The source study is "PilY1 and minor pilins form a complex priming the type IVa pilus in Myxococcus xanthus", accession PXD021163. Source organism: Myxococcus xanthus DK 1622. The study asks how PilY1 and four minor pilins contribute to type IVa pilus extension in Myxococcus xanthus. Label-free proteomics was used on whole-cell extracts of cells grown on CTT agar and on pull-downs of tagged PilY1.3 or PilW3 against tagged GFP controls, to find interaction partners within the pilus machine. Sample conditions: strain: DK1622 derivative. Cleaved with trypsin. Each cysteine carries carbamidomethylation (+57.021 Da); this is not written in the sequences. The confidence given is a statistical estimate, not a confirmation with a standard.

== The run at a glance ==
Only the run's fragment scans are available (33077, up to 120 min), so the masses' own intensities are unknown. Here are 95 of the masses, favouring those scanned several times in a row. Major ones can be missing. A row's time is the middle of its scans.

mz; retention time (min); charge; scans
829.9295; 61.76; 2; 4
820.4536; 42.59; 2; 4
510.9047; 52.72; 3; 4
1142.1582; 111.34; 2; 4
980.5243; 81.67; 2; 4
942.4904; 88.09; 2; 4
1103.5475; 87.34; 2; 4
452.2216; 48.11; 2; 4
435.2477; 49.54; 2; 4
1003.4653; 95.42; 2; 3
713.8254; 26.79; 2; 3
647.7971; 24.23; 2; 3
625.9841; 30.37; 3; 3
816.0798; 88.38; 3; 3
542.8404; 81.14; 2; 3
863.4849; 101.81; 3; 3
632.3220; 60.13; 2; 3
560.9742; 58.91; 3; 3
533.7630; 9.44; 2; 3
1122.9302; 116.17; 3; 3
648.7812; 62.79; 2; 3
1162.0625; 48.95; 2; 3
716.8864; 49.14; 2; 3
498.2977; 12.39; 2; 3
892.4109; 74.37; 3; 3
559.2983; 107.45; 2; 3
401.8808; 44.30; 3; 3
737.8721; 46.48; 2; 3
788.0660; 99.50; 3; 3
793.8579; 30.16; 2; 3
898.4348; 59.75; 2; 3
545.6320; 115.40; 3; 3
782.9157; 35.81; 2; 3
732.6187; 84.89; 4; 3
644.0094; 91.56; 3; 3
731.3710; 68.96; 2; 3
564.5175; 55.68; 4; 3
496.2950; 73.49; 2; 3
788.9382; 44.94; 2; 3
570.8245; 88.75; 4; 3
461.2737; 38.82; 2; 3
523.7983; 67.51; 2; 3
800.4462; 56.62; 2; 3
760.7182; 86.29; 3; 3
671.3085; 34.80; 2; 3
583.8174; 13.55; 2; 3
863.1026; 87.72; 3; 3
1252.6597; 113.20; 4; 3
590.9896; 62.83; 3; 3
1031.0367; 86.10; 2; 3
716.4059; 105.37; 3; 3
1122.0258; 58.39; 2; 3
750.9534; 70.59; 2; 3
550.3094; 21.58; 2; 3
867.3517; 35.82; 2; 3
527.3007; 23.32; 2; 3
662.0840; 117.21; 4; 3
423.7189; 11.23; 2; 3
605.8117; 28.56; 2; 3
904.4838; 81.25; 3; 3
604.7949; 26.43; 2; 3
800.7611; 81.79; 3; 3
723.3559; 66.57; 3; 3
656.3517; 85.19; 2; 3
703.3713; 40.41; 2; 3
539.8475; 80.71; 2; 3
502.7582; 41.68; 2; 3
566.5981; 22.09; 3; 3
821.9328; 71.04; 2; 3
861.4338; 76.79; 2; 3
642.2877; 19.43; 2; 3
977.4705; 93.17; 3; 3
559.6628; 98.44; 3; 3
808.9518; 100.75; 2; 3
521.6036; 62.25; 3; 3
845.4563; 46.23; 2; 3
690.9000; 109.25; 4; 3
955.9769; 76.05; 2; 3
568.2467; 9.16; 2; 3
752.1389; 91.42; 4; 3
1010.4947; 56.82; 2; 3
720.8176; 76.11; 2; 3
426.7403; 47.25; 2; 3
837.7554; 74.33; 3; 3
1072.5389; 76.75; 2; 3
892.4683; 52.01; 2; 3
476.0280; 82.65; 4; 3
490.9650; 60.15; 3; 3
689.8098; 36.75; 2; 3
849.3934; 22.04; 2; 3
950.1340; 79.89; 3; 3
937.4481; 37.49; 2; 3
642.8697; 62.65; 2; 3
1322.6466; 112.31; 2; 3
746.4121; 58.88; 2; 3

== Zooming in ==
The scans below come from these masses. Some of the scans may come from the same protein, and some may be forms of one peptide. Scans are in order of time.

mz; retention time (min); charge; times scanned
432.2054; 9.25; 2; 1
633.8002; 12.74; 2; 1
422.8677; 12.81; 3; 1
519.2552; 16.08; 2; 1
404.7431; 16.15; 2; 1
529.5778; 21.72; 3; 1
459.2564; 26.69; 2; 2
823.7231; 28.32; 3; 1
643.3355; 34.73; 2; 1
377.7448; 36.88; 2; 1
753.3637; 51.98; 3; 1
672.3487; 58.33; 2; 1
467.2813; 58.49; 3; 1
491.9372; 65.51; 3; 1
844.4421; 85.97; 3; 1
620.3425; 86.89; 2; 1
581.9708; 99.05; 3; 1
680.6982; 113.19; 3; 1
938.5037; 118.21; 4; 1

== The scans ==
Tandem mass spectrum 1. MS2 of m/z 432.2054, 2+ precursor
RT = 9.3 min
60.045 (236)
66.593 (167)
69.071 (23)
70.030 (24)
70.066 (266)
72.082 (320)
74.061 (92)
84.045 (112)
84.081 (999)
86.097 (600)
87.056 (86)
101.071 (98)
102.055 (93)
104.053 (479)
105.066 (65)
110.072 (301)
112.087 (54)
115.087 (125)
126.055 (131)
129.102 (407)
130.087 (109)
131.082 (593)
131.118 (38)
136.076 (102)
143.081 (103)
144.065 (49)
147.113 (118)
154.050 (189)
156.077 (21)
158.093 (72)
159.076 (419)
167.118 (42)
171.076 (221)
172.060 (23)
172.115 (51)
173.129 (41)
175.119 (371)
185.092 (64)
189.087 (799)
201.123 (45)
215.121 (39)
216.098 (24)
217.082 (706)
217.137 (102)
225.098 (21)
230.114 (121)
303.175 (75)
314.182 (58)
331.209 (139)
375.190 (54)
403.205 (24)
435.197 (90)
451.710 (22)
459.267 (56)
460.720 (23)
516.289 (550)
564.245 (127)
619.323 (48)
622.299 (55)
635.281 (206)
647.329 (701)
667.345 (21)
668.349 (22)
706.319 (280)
Peaks accounted for: y1 at 175.119, y3 at 331.209, y4 at 459.267, y5 at 516.289, y6 at 647.329, b2 at 217.082, y1-NH3 at 158.093, y3-NH3 at 314.182, a1 at 60.045, a2 at 189.087, immonium V at 72.082, immonium E-H2O at 84.045, immonium Q at 101.071, immonium E at 102.055, immonium M at 104.053, immonium R-NH3 at 112.087
Proposed sequence: SEMGQGVR
Confidence in the match: 99%
Source protein: Isoquinoline 1-oxidoreductase, beta subunit (iorB, Q1D2Y3)
Further peaks fit a co-eluting peptide: SAAAEMER (2+), giving b2 at 159.076, b3 at 230.114, y4 at 564.245, y5 at 635.281, y6 at 706.319

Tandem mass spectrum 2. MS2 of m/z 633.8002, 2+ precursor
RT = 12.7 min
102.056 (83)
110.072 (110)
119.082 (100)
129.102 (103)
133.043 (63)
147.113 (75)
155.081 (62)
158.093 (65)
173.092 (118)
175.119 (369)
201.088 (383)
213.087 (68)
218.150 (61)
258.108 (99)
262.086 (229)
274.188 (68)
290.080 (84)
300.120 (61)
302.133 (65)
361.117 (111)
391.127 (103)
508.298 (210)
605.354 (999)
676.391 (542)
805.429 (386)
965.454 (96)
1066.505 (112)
Peaks accounted for: y1 at 175.119, y2 at 274.188, y4 at 508.298, y5 at 605.354, y6 at 676.391, y7 at 805.429, y8 at 965.454, y9 at 1066.505, b2 at 201.088, b3 at 302.133, y1-NH3 at 158.093, a2 at 173.092, internal-TC at 262.086, internal-CE at 290.080, internal-CEA at 361.117, internal-ETC at 391.127, immonium E at 102.056, immonium H at 110.072, immonium C(cam) at 133.043
Proposed sequence: AETCEAPPHVR
Confidence in the match: 99%
Source protein: Isoquinoline 1-oxidoreductase, beta subunit (iorB, Q1D2Y3)

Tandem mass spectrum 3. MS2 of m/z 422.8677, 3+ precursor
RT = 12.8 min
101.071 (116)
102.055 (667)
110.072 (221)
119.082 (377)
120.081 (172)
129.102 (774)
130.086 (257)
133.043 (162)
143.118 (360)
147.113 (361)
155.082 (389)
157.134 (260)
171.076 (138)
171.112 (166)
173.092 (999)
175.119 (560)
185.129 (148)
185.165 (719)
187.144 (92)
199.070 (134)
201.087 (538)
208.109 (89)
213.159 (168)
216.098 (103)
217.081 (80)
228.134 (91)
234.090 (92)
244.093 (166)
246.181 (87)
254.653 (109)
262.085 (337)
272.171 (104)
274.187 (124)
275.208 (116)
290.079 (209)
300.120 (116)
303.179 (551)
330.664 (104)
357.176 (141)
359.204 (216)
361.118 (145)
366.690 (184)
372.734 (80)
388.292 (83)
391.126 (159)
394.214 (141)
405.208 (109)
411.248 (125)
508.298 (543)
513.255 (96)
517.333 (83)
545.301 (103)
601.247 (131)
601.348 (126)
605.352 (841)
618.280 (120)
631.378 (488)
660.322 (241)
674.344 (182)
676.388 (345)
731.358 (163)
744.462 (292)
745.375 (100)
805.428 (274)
The same neutral mass as scan 2, at another charge and at about the same time. Recurring here: that scan's b2, y1, y2, y4, y5, y6 and y7.
Peaks accounted for: y1 at 175.119, y2 at 274.187, y3 at 411.248, y4 at 508.298, y4²⁺ at 254.653, y5 at 605.352, y5²⁺ at 303.179, y6 at 676.388, y7 at 805.428, b2 at 201.087, a2 at 173.092, internal-CEA at 361.118, internal-ETC at 391.126, immonium E at 102.055, immonium H at 110.072, immonium C(cam) at 133.043
Proposed sequence: AETCEAPPHVR
Confidence in the match: 99%
Source protein: Isoquinoline 1-oxidoreductase, beta subunit (iorB, Q1D2Y3)

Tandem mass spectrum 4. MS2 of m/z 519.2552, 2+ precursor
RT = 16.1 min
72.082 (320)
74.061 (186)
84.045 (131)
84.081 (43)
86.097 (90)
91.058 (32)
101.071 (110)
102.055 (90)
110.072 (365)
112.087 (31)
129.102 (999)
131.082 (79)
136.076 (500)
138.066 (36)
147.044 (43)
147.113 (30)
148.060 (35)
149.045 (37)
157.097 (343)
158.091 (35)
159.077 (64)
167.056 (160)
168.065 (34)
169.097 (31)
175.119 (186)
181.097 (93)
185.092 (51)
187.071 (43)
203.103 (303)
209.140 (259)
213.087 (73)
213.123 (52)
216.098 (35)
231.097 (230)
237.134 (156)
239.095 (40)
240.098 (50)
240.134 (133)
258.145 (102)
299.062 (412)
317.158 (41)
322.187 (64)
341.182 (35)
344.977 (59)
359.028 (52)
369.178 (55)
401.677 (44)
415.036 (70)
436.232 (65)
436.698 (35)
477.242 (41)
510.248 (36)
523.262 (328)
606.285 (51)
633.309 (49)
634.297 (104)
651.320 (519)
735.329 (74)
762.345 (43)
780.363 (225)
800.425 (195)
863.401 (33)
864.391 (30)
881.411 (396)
Peaks accounted for: y1 at 175.119, y2 at 322.187, y3 at 436.232, y4 at 523.262, y5 at 651.320, y6 at 780.363, y7 at 881.411, b2 at 157.097, b3 at 258.145, y1-NH3 at 158.091, y5-H2O at 633.309, y5-NH3 at 634.297, y5-H2O²⁺ at 317.158, y7-NH3 at 864.391, b3-H2O at 240.134, b4-H2O at 369.178, a2 at 129.102, p-H2O²⁺ at 510.248, internal-TE-CO at 203.103, internal-TE-H2O at 213.087, internal-QS at 216.098, internal-TE at 231.097, immonium V at 72.082, immonium T at 74.061, immonium E-H2O at 84.045, immonium Q at 101.071, immonium E at 102.055, immonium R-NH3 at 112.087
Proposed sequence: GVTEQSNFR
Confidence in the match: 99%
Source protein: Isoquinoline 1-oxidoreductase, beta subunit (iorB, Q1D2Y3)

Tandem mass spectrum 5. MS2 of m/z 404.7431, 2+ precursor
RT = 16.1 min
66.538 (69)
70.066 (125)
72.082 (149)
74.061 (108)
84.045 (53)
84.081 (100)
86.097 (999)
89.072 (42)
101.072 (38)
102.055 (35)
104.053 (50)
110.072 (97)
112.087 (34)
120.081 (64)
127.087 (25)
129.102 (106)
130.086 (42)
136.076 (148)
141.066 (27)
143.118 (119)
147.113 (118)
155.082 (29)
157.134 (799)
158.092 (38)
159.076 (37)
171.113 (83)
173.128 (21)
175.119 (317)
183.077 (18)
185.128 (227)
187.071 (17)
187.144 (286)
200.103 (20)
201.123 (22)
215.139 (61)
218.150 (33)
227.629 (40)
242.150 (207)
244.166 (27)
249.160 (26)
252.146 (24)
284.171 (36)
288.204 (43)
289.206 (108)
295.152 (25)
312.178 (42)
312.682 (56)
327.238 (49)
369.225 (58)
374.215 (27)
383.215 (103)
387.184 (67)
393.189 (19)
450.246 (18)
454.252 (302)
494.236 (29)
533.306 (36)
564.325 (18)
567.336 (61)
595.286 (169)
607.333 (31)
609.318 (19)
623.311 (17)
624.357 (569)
Peaks accounted for: y1 at 175.119, y2 at 312.178, y3 at 383.215, y4 at 454.252, y4²⁺ at 227.629, y5 at 567.336, y5²⁺ at 284.171, y6 at 624.357, y6²⁺ at 312.682, y7²⁺ at 369.225, b2 at 185.128, b3 at 242.150, y1-NH3 at 158.092, y2-NH3 at 295.152, y6-NH3 at 607.333, a2 at 157.134, internal-LG-CO at 143.118, internal-LG at 171.113, immonium L/I at 86.097, immonium H at 110.072, immonium R-NH3 at 112.087
Proposed sequence: ALGLAAHR
Confidence in the match: 99%
Source protein: Isoquinoline 1-oxidoreductase, beta subunit (iorB, Q1D2Y3)

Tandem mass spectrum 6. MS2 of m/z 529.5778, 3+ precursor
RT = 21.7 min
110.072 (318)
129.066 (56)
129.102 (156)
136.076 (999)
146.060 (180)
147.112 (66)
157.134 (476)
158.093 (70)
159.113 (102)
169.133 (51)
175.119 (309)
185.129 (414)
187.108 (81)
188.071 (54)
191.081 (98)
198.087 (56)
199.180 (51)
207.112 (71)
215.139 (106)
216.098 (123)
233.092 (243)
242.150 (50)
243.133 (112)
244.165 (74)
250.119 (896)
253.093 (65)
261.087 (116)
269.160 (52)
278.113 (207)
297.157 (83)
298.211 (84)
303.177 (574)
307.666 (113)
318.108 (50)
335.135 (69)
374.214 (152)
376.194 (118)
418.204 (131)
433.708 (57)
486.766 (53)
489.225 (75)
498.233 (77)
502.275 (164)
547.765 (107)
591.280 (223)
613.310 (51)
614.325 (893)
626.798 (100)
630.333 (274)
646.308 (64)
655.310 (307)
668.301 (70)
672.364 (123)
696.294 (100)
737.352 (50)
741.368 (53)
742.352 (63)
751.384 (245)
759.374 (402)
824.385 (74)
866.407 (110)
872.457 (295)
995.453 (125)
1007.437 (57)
Peaks accounted for: y1 at 175.119, y3 at 303.177, y4 at 418.204, y6 at 614.325, y6²⁺ at 307.666, y7 at 751.384, y7²⁺ at 376.194, y8 at 866.407, y8²⁺ at 433.708, y9 at 995.453, y9²⁺ at 498.233, y10²⁺ at 547.765, y11²⁺ at 591.280, y12²⁺ at 626.798, y13²⁺ at 655.310, b2 at 278.113, b3 at 335.135, y1-NH3 at 158.093, y9-H2O²⁺ at 489.225, y13-H2O²⁺ at 646.308, b2-NH3 at 261.087, b3-NH3 at 318.108, a2 at 250.119, internal-GA at 129.066, internal-SV-CO at 159.113, internal-SV at 187.108, internal-GAS-H2O at 198.087, internal-GAS at 216.098, internal-DH at 253.093, immonium H at 110.072, immonium Y at 136.076
Proposed sequence: NYGASVEDHPVDAGR
Confidence in the match: 99%
Source protein: Isoquinoline 1-oxidoreductase, beta subunit (iorB, Q1D2Y3)

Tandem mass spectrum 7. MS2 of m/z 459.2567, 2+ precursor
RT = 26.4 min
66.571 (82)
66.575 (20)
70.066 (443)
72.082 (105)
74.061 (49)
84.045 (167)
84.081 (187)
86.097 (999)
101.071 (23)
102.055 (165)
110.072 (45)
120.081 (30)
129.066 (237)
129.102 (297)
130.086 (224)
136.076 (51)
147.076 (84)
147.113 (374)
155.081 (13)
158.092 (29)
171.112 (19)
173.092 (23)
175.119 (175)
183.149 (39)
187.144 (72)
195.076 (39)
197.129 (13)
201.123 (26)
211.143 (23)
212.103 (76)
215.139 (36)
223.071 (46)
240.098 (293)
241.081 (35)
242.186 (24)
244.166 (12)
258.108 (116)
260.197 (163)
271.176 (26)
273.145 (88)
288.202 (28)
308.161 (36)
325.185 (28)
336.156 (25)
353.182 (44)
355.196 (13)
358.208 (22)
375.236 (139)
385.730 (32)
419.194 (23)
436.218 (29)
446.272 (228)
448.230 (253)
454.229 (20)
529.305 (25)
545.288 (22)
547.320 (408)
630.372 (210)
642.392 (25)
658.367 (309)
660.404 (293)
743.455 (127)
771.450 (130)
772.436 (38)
Peaks accounted for: y1 at 175.119, y2 at 288.202, y3 at 375.236, y4 at 446.272, y5 at 547.320, y6 at 660.404, b2 at 258.108, y1-NH3 at 158.092, y2-NH3 at 271.176, y3-NH3 at 358.208, y5-H2O at 529.305, y6-H2O at 642.392, y7-H2O²⁺ at 385.730, b2-H2O at 240.098, b2-NH3 at 241.081, b3-H2O at 353.182, b4-H2O at 454.229, a1 at 102.055, internal-TA-H2O at 155.081, internal-TA at 173.092, internal-LT-CO at 187.144, internal-LT-H2O at 197.129, internal-SI at 201.123, internal-LT at 215.139, immonium T at 74.061, immonium E-H2O at 84.045, immonium L/I at 86.097, immonium Q at 101.071
Proposed sequence: EQLTASIR
Confidence in the match: 99%
Source protein: Isoquinoline 1-oxidoreductase, beta subunit (iorB, Q1D2Y3)

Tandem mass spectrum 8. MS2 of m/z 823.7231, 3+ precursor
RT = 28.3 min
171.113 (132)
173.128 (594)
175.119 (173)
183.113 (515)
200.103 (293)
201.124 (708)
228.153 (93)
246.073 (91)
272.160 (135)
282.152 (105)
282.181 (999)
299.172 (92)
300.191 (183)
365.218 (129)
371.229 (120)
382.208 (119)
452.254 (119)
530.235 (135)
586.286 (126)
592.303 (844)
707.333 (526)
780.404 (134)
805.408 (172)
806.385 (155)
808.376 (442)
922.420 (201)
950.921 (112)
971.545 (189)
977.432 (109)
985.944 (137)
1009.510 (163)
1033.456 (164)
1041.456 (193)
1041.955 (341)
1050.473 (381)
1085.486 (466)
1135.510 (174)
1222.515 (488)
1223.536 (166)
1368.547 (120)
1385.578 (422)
Peaks accounted for: y1 at 175.119, y6 at 592.303, y7 at 707.333, y8 at 808.376, y9 at 922.420, y10 at 1050.473, y12 at 1222.515, y13 at 1385.578, y19²⁺ at 985.944, y21²⁺ at 1085.486, b2 at 201.124, b3 at 300.191, b4 at 371.229, y10-NH3 at 1033.456, y13-NH3 at 1368.547, y19-NH3²⁺ at 977.432, y20-NH3²⁺ at 1041.456, b2-H2O at 183.113, b3-H2O at 282.181, a2 at 173.128, internal-VA at 171.113, internal-AQ at 200.103, internal-TVA at 272.160, internal-VAQ at 299.172, y20-NH3²⁺ iso1 at 1041.955
Proposed sequence: VTVAQADGDKVYGDQNTDGSSSVR
Confidence in the match: 99%
Source protein: Isoquinoline 1-oxidoreductase, beta subunit (iorB, Q1D2Y3)

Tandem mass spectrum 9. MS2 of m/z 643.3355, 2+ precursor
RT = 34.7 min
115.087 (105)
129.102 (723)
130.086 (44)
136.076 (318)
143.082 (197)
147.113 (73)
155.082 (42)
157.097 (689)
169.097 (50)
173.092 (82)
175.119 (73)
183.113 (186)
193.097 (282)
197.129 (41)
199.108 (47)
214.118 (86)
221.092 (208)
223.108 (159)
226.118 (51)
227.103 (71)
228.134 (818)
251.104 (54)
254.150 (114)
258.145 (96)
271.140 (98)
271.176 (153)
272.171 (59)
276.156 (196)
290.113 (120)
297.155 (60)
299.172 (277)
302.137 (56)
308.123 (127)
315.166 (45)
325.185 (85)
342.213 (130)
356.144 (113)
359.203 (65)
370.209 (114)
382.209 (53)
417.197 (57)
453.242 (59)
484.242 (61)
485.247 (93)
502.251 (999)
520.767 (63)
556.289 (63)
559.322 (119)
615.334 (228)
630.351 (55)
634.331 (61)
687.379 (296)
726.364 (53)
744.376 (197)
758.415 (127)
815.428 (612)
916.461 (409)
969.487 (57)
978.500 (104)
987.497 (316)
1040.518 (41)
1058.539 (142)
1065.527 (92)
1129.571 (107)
Peaks accounted for: y1 at 147.113, y2 at 276.156, y4 at 502.251, y5 at 615.334, y6 at 744.376, y8 at 916.461, y9 at 987.497, y10 at 1058.539, y11 at 1129.571, b2 at 157.097, b3 at 228.134, b4 at 299.172, b5 at 370.209, y1-NH3 at 130.086, y2-H2O at 258.145, y4-H2O at 484.242, y6-H2O at 726.364, y9-H2O at 969.487, y9-H2O²⁺ at 485.247, y10-H2O at 1040.518, y10-H2O²⁺ at 520.767, y11-H2O²⁺ at 556.289, b6-H2O at 453.242, a2 at 129.102, a4 at 271.176, a5 at 342.213, p-H2O²⁺ at 634.331, internal-AA-CO at 115.087, internal-AA at 143.082, internal-AT-H2O at 155.082, internal-AT at 173.092, internal-PE-CO at 199.108, internal-AAA at 214.118, internal-PE at 227.103, internal-TAE at 302.137, internal-AAAT at 315.166, internal-PEE at 356.144
Proposed sequence: GVAAATAELPEEK
Confidence in the match: 99%
Source protein: Isoquinoline 1-oxidoreductase, beta subunit (iorB, Q1D2Y3)

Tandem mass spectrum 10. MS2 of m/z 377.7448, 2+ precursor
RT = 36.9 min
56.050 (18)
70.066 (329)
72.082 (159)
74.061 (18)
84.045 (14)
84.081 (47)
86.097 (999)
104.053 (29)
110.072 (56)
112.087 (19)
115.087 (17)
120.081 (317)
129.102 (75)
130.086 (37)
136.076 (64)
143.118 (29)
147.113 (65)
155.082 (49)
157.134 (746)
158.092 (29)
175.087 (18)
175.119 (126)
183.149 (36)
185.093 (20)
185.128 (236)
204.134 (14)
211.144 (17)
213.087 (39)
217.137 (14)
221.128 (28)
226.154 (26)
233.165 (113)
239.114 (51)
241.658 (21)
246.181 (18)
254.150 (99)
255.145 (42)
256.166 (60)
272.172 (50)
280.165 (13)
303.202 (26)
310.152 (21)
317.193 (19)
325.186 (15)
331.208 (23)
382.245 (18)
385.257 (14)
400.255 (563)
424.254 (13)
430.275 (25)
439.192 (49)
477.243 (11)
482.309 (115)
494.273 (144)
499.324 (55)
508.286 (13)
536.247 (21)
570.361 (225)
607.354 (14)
Peaks accounted for: y1 at 147.113, y2 at 246.181, y3 at 303.202, y4 at 400.255, y5 at 499.324, y6 at 570.361, b2 at 185.128, b3 at 256.166, y1-H2O at 129.102, y1-NH3 at 130.086, y4-H2O at 382.245, a2 at 157.134, internal-PG at 155.082, internal-VPG at 254.150, internal-AVPG at 325.186, immonium P at 70.066, immonium V at 72.082, immonium K-NH3 at 84.081, immonium L/I at 86.097
Proposed sequence: ALAVPGVK
Confidence in the match: 99%
Source protein: Isoquinoline 1-oxidoreductase, beta subunit (iorB, Q1D2Y3)

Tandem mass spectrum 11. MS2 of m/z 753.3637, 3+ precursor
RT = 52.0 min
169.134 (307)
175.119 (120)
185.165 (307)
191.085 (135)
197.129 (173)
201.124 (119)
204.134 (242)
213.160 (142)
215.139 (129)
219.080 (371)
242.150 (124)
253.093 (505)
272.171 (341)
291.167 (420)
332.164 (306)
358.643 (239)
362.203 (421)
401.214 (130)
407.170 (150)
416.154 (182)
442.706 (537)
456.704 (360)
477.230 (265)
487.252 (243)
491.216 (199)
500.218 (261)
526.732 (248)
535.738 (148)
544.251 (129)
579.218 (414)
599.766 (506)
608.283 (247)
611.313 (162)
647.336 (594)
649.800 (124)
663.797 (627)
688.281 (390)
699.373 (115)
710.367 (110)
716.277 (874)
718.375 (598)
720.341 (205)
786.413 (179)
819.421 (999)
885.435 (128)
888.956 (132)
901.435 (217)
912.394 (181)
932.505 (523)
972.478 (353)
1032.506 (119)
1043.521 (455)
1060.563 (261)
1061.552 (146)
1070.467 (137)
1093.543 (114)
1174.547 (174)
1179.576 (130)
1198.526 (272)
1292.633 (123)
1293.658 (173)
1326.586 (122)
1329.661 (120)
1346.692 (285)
Peaks accounted for: y2 at 204.134, y3 at 291.167, y4 at 362.203, y5 at 477.230, y7 at 647.336, y8 at 718.375, y9 at 819.421, y10 at 932.505, y11 at 1060.563, y14 at 1346.692, b2 at 253.093, b3 at 416.154, b4 at 579.218, b5 at 716.277, b5²⁺ at 358.643, b6²⁺ at 407.170, b7 at 912.394, b7²⁺ at 456.704, b8²⁺ at 500.218, b9 at 1070.467, b9²⁺ at 535.738, b10 at 1198.526, b10²⁺ at 599.766, b11 at 1326.586, b11²⁺ at 663.797, b12²⁺ at 720.341, y14-NH3 at 1329.661, b8-H2O²⁺ at 491.216, b9-H2O²⁺ at 526.732, a5 at 688.281, internal-PV-CO at 169.134, internal-PV at 197.129, internal-LT at 215.139, internal-QL at 242.150, internal-PVSAQQ at 611.313
Proposed sequence: HDYYHPVSAQQLTAGLDASGK
Confidence in the match: 99%
Source protein: Isoquinoline 1-oxidoreductase, beta subunit (iorB, Q1D2Y3)

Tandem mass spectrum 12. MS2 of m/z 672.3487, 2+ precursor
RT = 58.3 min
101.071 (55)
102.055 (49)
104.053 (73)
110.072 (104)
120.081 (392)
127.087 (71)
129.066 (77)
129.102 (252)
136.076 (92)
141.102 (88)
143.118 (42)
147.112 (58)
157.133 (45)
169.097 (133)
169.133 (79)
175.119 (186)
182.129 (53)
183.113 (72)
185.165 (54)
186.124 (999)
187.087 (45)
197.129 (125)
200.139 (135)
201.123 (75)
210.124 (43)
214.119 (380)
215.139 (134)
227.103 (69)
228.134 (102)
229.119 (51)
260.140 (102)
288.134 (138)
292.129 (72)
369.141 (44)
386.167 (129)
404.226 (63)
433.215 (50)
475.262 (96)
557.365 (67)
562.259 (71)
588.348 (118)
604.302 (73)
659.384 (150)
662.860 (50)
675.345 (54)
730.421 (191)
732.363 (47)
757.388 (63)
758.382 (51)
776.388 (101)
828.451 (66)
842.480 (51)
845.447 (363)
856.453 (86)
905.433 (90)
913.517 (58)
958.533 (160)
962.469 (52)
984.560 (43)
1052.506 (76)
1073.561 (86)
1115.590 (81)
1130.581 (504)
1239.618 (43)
Peaks accounted for: y1 at 175.119, y4 at 404.226, y5 at 475.262, y6 at 588.348, y7 at 659.384, y8 at 730.421, y9 at 845.447, y10 at 958.533, y11 at 1073.561, y12 at 1130.581, b2 at 214.119, b4 at 386.167, b4-NH3 at 369.141, a2 at 186.124, internal-DI-CO at 201.123, internal-DI at 229.119
Proposed sequence: NVGDIDAALASAAR
Confidence in the match: 99%
Source protein: Isoquinoline 1-oxidoreductase, beta subunit (iorB, Q1D2Y3)

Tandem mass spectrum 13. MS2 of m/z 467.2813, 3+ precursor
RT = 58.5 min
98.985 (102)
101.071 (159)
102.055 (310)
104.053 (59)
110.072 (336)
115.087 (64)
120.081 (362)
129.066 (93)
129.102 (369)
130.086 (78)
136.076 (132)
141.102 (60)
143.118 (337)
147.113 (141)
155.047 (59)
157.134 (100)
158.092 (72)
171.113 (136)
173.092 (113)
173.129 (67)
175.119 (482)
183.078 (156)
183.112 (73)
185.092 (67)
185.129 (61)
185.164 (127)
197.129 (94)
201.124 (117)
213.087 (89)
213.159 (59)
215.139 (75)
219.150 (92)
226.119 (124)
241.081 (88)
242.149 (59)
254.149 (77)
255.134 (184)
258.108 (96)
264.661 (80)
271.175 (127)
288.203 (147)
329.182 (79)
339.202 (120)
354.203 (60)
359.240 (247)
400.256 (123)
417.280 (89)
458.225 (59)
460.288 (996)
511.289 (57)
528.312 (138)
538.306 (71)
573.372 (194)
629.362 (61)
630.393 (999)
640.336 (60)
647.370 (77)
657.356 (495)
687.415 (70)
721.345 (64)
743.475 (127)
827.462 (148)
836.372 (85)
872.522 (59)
Peaks accounted for: y1 at 175.119, y2 at 288.203, y3 at 359.240, y4 at 460.288, y5 at 573.372, y6 at 630.393, y7 at 743.475, y8 at 872.522, b4 at 400.256, b5 at 528.312, b5²⁺ at 264.661, b6 at 657.356, b6²⁺ at 329.182, b8 at 827.462, y1-NH3 at 158.092, y2-NH3 at 271.175, b2-NH3 at 183.112, b5-NH3 at 511.289, b6-NH3 at 640.336, a6 at 629.362, internal-LG-CO at 143.118, internal-AL-CO at 157.134, internal-LG at 171.113, internal-TA at 173.092, internal-SL-CO at 173.129, internal-AL at 185.129, internal-IT-H2O at 197.129, internal-SL at 201.124, internal-IT at 215.139, internal-LQ at 242.149, internal-QE at 258.108, internal-SLQE at 458.225, immonium Q at 101.071, immonium E at 102.055
Proposed sequence: KASLQELGITALR
Confidence in the match: 99%
Source protein: Isoquinoline 1-oxidoreductase, beta subunit (iorB, Q1D2Y3)

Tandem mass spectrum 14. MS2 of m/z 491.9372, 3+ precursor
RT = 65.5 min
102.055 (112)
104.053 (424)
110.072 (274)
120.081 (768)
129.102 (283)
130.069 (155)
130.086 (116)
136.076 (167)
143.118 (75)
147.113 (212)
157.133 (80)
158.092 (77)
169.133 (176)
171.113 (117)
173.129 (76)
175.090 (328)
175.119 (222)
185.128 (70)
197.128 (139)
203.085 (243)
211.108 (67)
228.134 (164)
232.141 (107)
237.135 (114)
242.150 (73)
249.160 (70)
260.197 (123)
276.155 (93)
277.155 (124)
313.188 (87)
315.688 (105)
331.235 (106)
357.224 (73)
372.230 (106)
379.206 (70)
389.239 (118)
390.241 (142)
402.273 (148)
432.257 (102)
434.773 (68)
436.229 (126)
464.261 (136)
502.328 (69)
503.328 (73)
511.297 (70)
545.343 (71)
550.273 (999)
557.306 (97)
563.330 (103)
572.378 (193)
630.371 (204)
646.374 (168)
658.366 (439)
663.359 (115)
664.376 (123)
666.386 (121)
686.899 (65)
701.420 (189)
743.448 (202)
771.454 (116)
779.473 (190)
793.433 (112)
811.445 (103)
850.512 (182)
Peaks accounted for: y1 at 175.119, y2 at 232.141, y3 at 379.206, y4 at 436.229, y6 at 550.273, y7 at 663.359, b2 at 228.134, b4 at 464.261, b5 at 563.330, b6 at 664.376, b7 at 811.445, y1-NH3 at 158.092, b2-NH3 at 211.108, b7-H2O at 793.433, immonium H at 110.072, immonium F at 120.081
Proposed sequence: VQVHVTFLGGGFGR
Confidence in the match: 99%
Source protein: Isoquinoline 1-oxidoreductase, beta subunit (iorB, Q1D2Y3)

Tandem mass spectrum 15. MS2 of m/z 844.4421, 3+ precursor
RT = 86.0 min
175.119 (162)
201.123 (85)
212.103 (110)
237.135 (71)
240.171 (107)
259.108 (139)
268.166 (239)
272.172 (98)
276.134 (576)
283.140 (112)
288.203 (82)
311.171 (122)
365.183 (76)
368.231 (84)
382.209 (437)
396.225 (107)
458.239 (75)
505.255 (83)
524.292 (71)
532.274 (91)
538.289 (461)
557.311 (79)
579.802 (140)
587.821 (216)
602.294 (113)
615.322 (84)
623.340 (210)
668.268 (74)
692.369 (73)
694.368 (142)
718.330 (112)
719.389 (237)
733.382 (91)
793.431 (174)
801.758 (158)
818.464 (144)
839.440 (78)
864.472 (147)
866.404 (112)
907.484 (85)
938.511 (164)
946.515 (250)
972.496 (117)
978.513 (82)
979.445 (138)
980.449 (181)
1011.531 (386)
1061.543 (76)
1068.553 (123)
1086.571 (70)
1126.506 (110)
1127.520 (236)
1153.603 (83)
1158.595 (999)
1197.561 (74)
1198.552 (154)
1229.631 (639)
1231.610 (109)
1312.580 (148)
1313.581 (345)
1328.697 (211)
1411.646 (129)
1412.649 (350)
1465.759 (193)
Peaks accounted for: y1 at 175.119, y4 at 505.255, y6 at 719.389, y7 at 818.464, y9 at 946.515, y10 at 1061.543, y11 at 1158.595, y11²⁺ at 579.802, y12 at 1229.631, y12²⁺ at 615.322, y13 at 1328.697, y14 at 1465.759, y14²⁺ at 733.382, y19²⁺ at 1011.531, y20²⁺ at 1068.553, y22²⁺ at 1153.603, y23³⁺ at 801.758, b4 at 283.140, b5 at 396.225, a5 at 368.231, internal-PGL at 268.166, internal-PNV at 311.171, internal-PGLN at 382.209, internal-PNVF at 458.239, internal-PNVFV at 557.311, internal-PNVFVH at 694.368
Proposed sequence: GAPGLNPNVFVHVAPDGAVTIVCAR
Confidence in the match: 99%
Source protein: Isoquinoline 1-oxidoreductase, beta subunit (iorB, Q1D2Y3)
Further peaks fit a co-eluting peptide: FQVDAFNFADDELR (2+), giving b2 at 276.134, y2 at 288.203, y4 at 532.274, y8 at 979.445, y10 at 1197.561, y11 at 1312.580, y12 at 1411.646

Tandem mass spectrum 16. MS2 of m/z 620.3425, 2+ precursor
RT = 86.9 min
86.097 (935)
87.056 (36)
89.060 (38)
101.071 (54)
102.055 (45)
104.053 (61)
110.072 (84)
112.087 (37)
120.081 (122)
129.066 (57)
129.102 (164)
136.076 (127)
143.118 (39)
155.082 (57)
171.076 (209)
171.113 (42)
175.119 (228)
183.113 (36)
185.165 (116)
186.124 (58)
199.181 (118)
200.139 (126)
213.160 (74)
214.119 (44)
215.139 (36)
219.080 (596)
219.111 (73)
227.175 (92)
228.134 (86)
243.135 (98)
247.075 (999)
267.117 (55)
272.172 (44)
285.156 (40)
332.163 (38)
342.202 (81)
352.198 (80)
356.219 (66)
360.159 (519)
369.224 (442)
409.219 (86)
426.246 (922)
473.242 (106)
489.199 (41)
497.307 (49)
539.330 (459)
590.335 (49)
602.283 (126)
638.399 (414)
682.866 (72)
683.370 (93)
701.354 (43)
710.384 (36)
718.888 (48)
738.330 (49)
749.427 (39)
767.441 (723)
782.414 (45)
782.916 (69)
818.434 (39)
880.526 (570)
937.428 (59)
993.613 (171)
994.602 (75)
Peaks accounted for: y1 at 175.119, y2 at 272.172, y3 at 369.224, y4 at 426.246, y5 at 539.330, y6 at 638.399, y7 at 767.441, y8 at 880.526, y9 at 993.613, y9²⁺ at 497.307, b2 at 247.075, b3 at 360.159, b4 at 473.242, b5 at 602.283, b6 at 701.354, y3-NH3 at 352.198, y4-NH3 at 409.219, y7-H2O at 749.427, a2 at 219.080, a3 at 332.163, internal-LG-CO at 143.118, internal-GP at 155.082, internal-LG at 171.113, internal-VL-CO at 185.165, internal-LL-CO at 199.181, internal-VL at 213.160, internal-LE-CO at 215.139, internal-LL at 227.175, internal-LE at 243.135, internal-LEV at 342.202, internal-LLE at 356.219, immonium L/I at 86.097, immonium E at 102.055, immonium M at 104.053, immonium R-NH3 at 112.087
Proposed sequence: DMLLEVLGPPR
Confidence in the match: 99%
Source protein: Isoquinoline 1-oxidoreductase, beta subunit (iorB, Q1D2Y3)

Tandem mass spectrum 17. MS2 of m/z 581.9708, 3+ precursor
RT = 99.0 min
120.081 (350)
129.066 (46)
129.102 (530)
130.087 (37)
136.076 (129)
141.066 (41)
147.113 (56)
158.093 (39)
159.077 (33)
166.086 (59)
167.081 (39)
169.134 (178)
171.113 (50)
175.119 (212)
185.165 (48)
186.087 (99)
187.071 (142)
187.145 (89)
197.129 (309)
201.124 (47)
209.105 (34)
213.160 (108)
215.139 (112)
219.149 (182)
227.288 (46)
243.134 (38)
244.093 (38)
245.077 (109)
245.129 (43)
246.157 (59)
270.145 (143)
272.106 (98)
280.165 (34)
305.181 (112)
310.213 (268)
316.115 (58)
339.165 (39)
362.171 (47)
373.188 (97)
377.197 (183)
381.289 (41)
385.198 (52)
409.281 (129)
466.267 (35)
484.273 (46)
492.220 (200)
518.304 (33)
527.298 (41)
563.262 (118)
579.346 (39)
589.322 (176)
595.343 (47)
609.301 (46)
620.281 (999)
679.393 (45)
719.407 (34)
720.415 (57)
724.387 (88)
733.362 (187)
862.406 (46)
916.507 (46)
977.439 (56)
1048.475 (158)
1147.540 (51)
Peaks accounted for: y1 at 175.119, y2 at 246.157, y3 at 377.197, y4 at 492.220, y5 at 563.262, y6 at 620.281, y7 at 733.362, y8 at 862.406, y9 at 977.439, y10 at 1048.475, y11 at 1147.540, b5 at 484.273, y1-NH3 at 158.093, b3-H2O at 270.145, b5-H2O at 466.267, b6-H2O at 579.346, internal-GAD at 244.093, internal-LPV at 310.213, internal-ADE at 316.115, internal-PVLV at 409.281, internal-PVLVAD at 595.343
Proposed sequence: SSLPVLVADELGADMAR
Confidence in the match: 99%
Source protein: Isoquinoline 1-oxidoreductase, beta subunit (iorB, Q1D2Y3)

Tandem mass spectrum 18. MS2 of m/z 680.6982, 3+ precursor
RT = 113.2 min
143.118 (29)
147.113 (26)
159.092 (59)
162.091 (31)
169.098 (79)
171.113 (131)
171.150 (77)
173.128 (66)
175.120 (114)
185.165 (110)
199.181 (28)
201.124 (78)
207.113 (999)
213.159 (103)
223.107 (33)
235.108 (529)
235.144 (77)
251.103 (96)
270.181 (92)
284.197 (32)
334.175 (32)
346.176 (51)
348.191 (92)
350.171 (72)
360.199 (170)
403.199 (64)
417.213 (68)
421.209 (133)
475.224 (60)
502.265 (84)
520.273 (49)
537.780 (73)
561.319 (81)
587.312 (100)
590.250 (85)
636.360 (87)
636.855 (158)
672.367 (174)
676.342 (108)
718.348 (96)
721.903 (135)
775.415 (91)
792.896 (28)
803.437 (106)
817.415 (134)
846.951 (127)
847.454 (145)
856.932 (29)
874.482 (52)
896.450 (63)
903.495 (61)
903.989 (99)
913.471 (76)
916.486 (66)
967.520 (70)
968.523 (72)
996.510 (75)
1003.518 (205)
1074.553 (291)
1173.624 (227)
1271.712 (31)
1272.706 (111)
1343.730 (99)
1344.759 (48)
Peaks accounted for: y1 at 175.120, y3 at 360.199, y4 at 475.224, y5 at 590.250, y6 at 718.348, y7 at 817.415, y8 at 916.486, y9 at 1003.518, y9²⁺ at 502.265, y10 at 1074.553, y10²⁺ at 537.780, y11 at 1173.624, y11²⁺ at 587.312, y12 at 1272.706, y12²⁺ at 636.855, y13 at 1343.730, y13²⁺ at 672.367, y14²⁺ at 721.903, y15²⁺ at 803.437, y16²⁺ at 846.951, y17²⁺ at 903.495, b2 at 235.108, b3 at 348.191, y18-NH3²⁺ at 968.523, b4-H2O at 417.213, b17-NH3²⁺ at 896.450, a2 at 207.113, internal-VA-CO at 143.118, internal-VA at 171.113, internal-LS-CO at 173.128, internal-LS at 201.124, internal-SY-CO at 223.107, internal-SY at 251.103, internal-VAV at 270.181, internal-YVA at 334.175, internal-SYV at 350.171, internal-SYVA at 421.209, y16²⁺ iso1 at 847.454, y17²⁺ iso1 at 903.989
Proposed sequence: SFLSYVAVVASVVKDDQGR
Confidence in the match: 99%
Source protein: Isoquinoline 1-oxidoreductase, beta subunit (iorB, Q1D2Y3)

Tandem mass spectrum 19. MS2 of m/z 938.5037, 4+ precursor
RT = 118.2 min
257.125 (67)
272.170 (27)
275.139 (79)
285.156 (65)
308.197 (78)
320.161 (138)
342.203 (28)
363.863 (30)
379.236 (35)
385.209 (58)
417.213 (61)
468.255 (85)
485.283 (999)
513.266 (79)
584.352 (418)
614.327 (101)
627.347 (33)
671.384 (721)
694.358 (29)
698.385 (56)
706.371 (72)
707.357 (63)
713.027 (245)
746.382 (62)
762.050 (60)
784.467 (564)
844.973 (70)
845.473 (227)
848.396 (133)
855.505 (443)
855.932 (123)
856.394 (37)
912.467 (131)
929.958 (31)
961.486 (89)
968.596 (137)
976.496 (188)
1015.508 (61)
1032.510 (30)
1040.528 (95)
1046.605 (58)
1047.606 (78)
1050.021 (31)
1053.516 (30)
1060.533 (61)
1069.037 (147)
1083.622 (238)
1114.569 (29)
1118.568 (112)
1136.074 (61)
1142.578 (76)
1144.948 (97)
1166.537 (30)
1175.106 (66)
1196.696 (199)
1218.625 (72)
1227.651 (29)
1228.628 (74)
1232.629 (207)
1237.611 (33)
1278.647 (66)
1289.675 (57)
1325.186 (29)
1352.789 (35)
Peaks accounted for: y4 at 485.283, y5 at 584.352, y6 at 671.384, y7 at 784.467, y8 at 855.505, y9 at 968.596, y10 at 1083.622, y11 at 1196.696, y13 at 1352.789, b3 at 320.161, b4 at 417.213, b6 at 627.347, b7 at 698.385, b12 at 1218.625, b13 at 1289.675, b20²⁺ at 1015.508, b22²⁺ at 1136.074, b24²⁺ at 1228.628, y4-NH3 at 468.255, internal-QQ at 257.125, internal-QGV at 285.156, internal-PPI at 308.197, internal-LDL at 342.203, internal-PPIA at 379.236, internal-GVLD at 385.209
Proposed sequence: TAFPPIASTFGQATRPSPSDLQQGVLDLALSVPNVR
Confidence in the match: 99%
Source protein: Isoquinoline 1-oxidoreductase, beta subunit (iorB, Q1D2Y3)

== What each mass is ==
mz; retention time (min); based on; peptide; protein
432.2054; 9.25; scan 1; SEMGQGVR; iorB
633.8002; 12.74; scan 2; AETCEAPPHVR; iorB
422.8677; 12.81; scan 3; AETCEAPPHVR; iorB
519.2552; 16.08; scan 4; GVTEQSNFR; iorB
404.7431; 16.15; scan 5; ALGLAAHR; iorB
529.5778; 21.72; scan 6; NYGASVEDHPVDAGR; iorB
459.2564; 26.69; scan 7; EQLTASIR; iorB
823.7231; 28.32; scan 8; VTVAQADGDKVYGDQNTDGSSSVR; iorB
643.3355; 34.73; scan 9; GVAAATAELPEEK; iorB
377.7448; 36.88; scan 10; ALAVPGVK; iorB
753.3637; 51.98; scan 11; HDYYHPVSAQQLTAGLDASGK; iorB
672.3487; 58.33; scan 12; NVGDIDAALASAAR; iorB
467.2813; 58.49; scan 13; KASLQELGITALR; iorB
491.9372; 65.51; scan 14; VQVHVTFLGGGFGR; iorB
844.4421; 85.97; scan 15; GAPGLNPNVFVHVAPDGAVTIVCAR; iorB
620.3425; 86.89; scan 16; DMLLEVLGPPR; iorB
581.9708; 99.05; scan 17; SSLPVLVADELGADMAR; iorB
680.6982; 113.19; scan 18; SFLSYVAVVASVVKDDQGR; iorB
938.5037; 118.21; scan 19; TAFPPIASTFGQATRPSPSDLQQGVLDLALSVPNVR; iorB

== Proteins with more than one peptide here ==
- Scans 1, 2, 3, 4, 5, 6, 7, 8, 9, 10, 11, 12, 13, 14, 15, 16, 17, 18 and 19: 18 peptides of Isoquinoline 1-oxidoreductase, beta subunit (iorB, Q1D2Y3). These scans cover residues 45-118, 248-255, 311-318, 326-339, 383-409, 442-462, 470-516, 549-587, 610-636 and 682-690 of its 753 residues.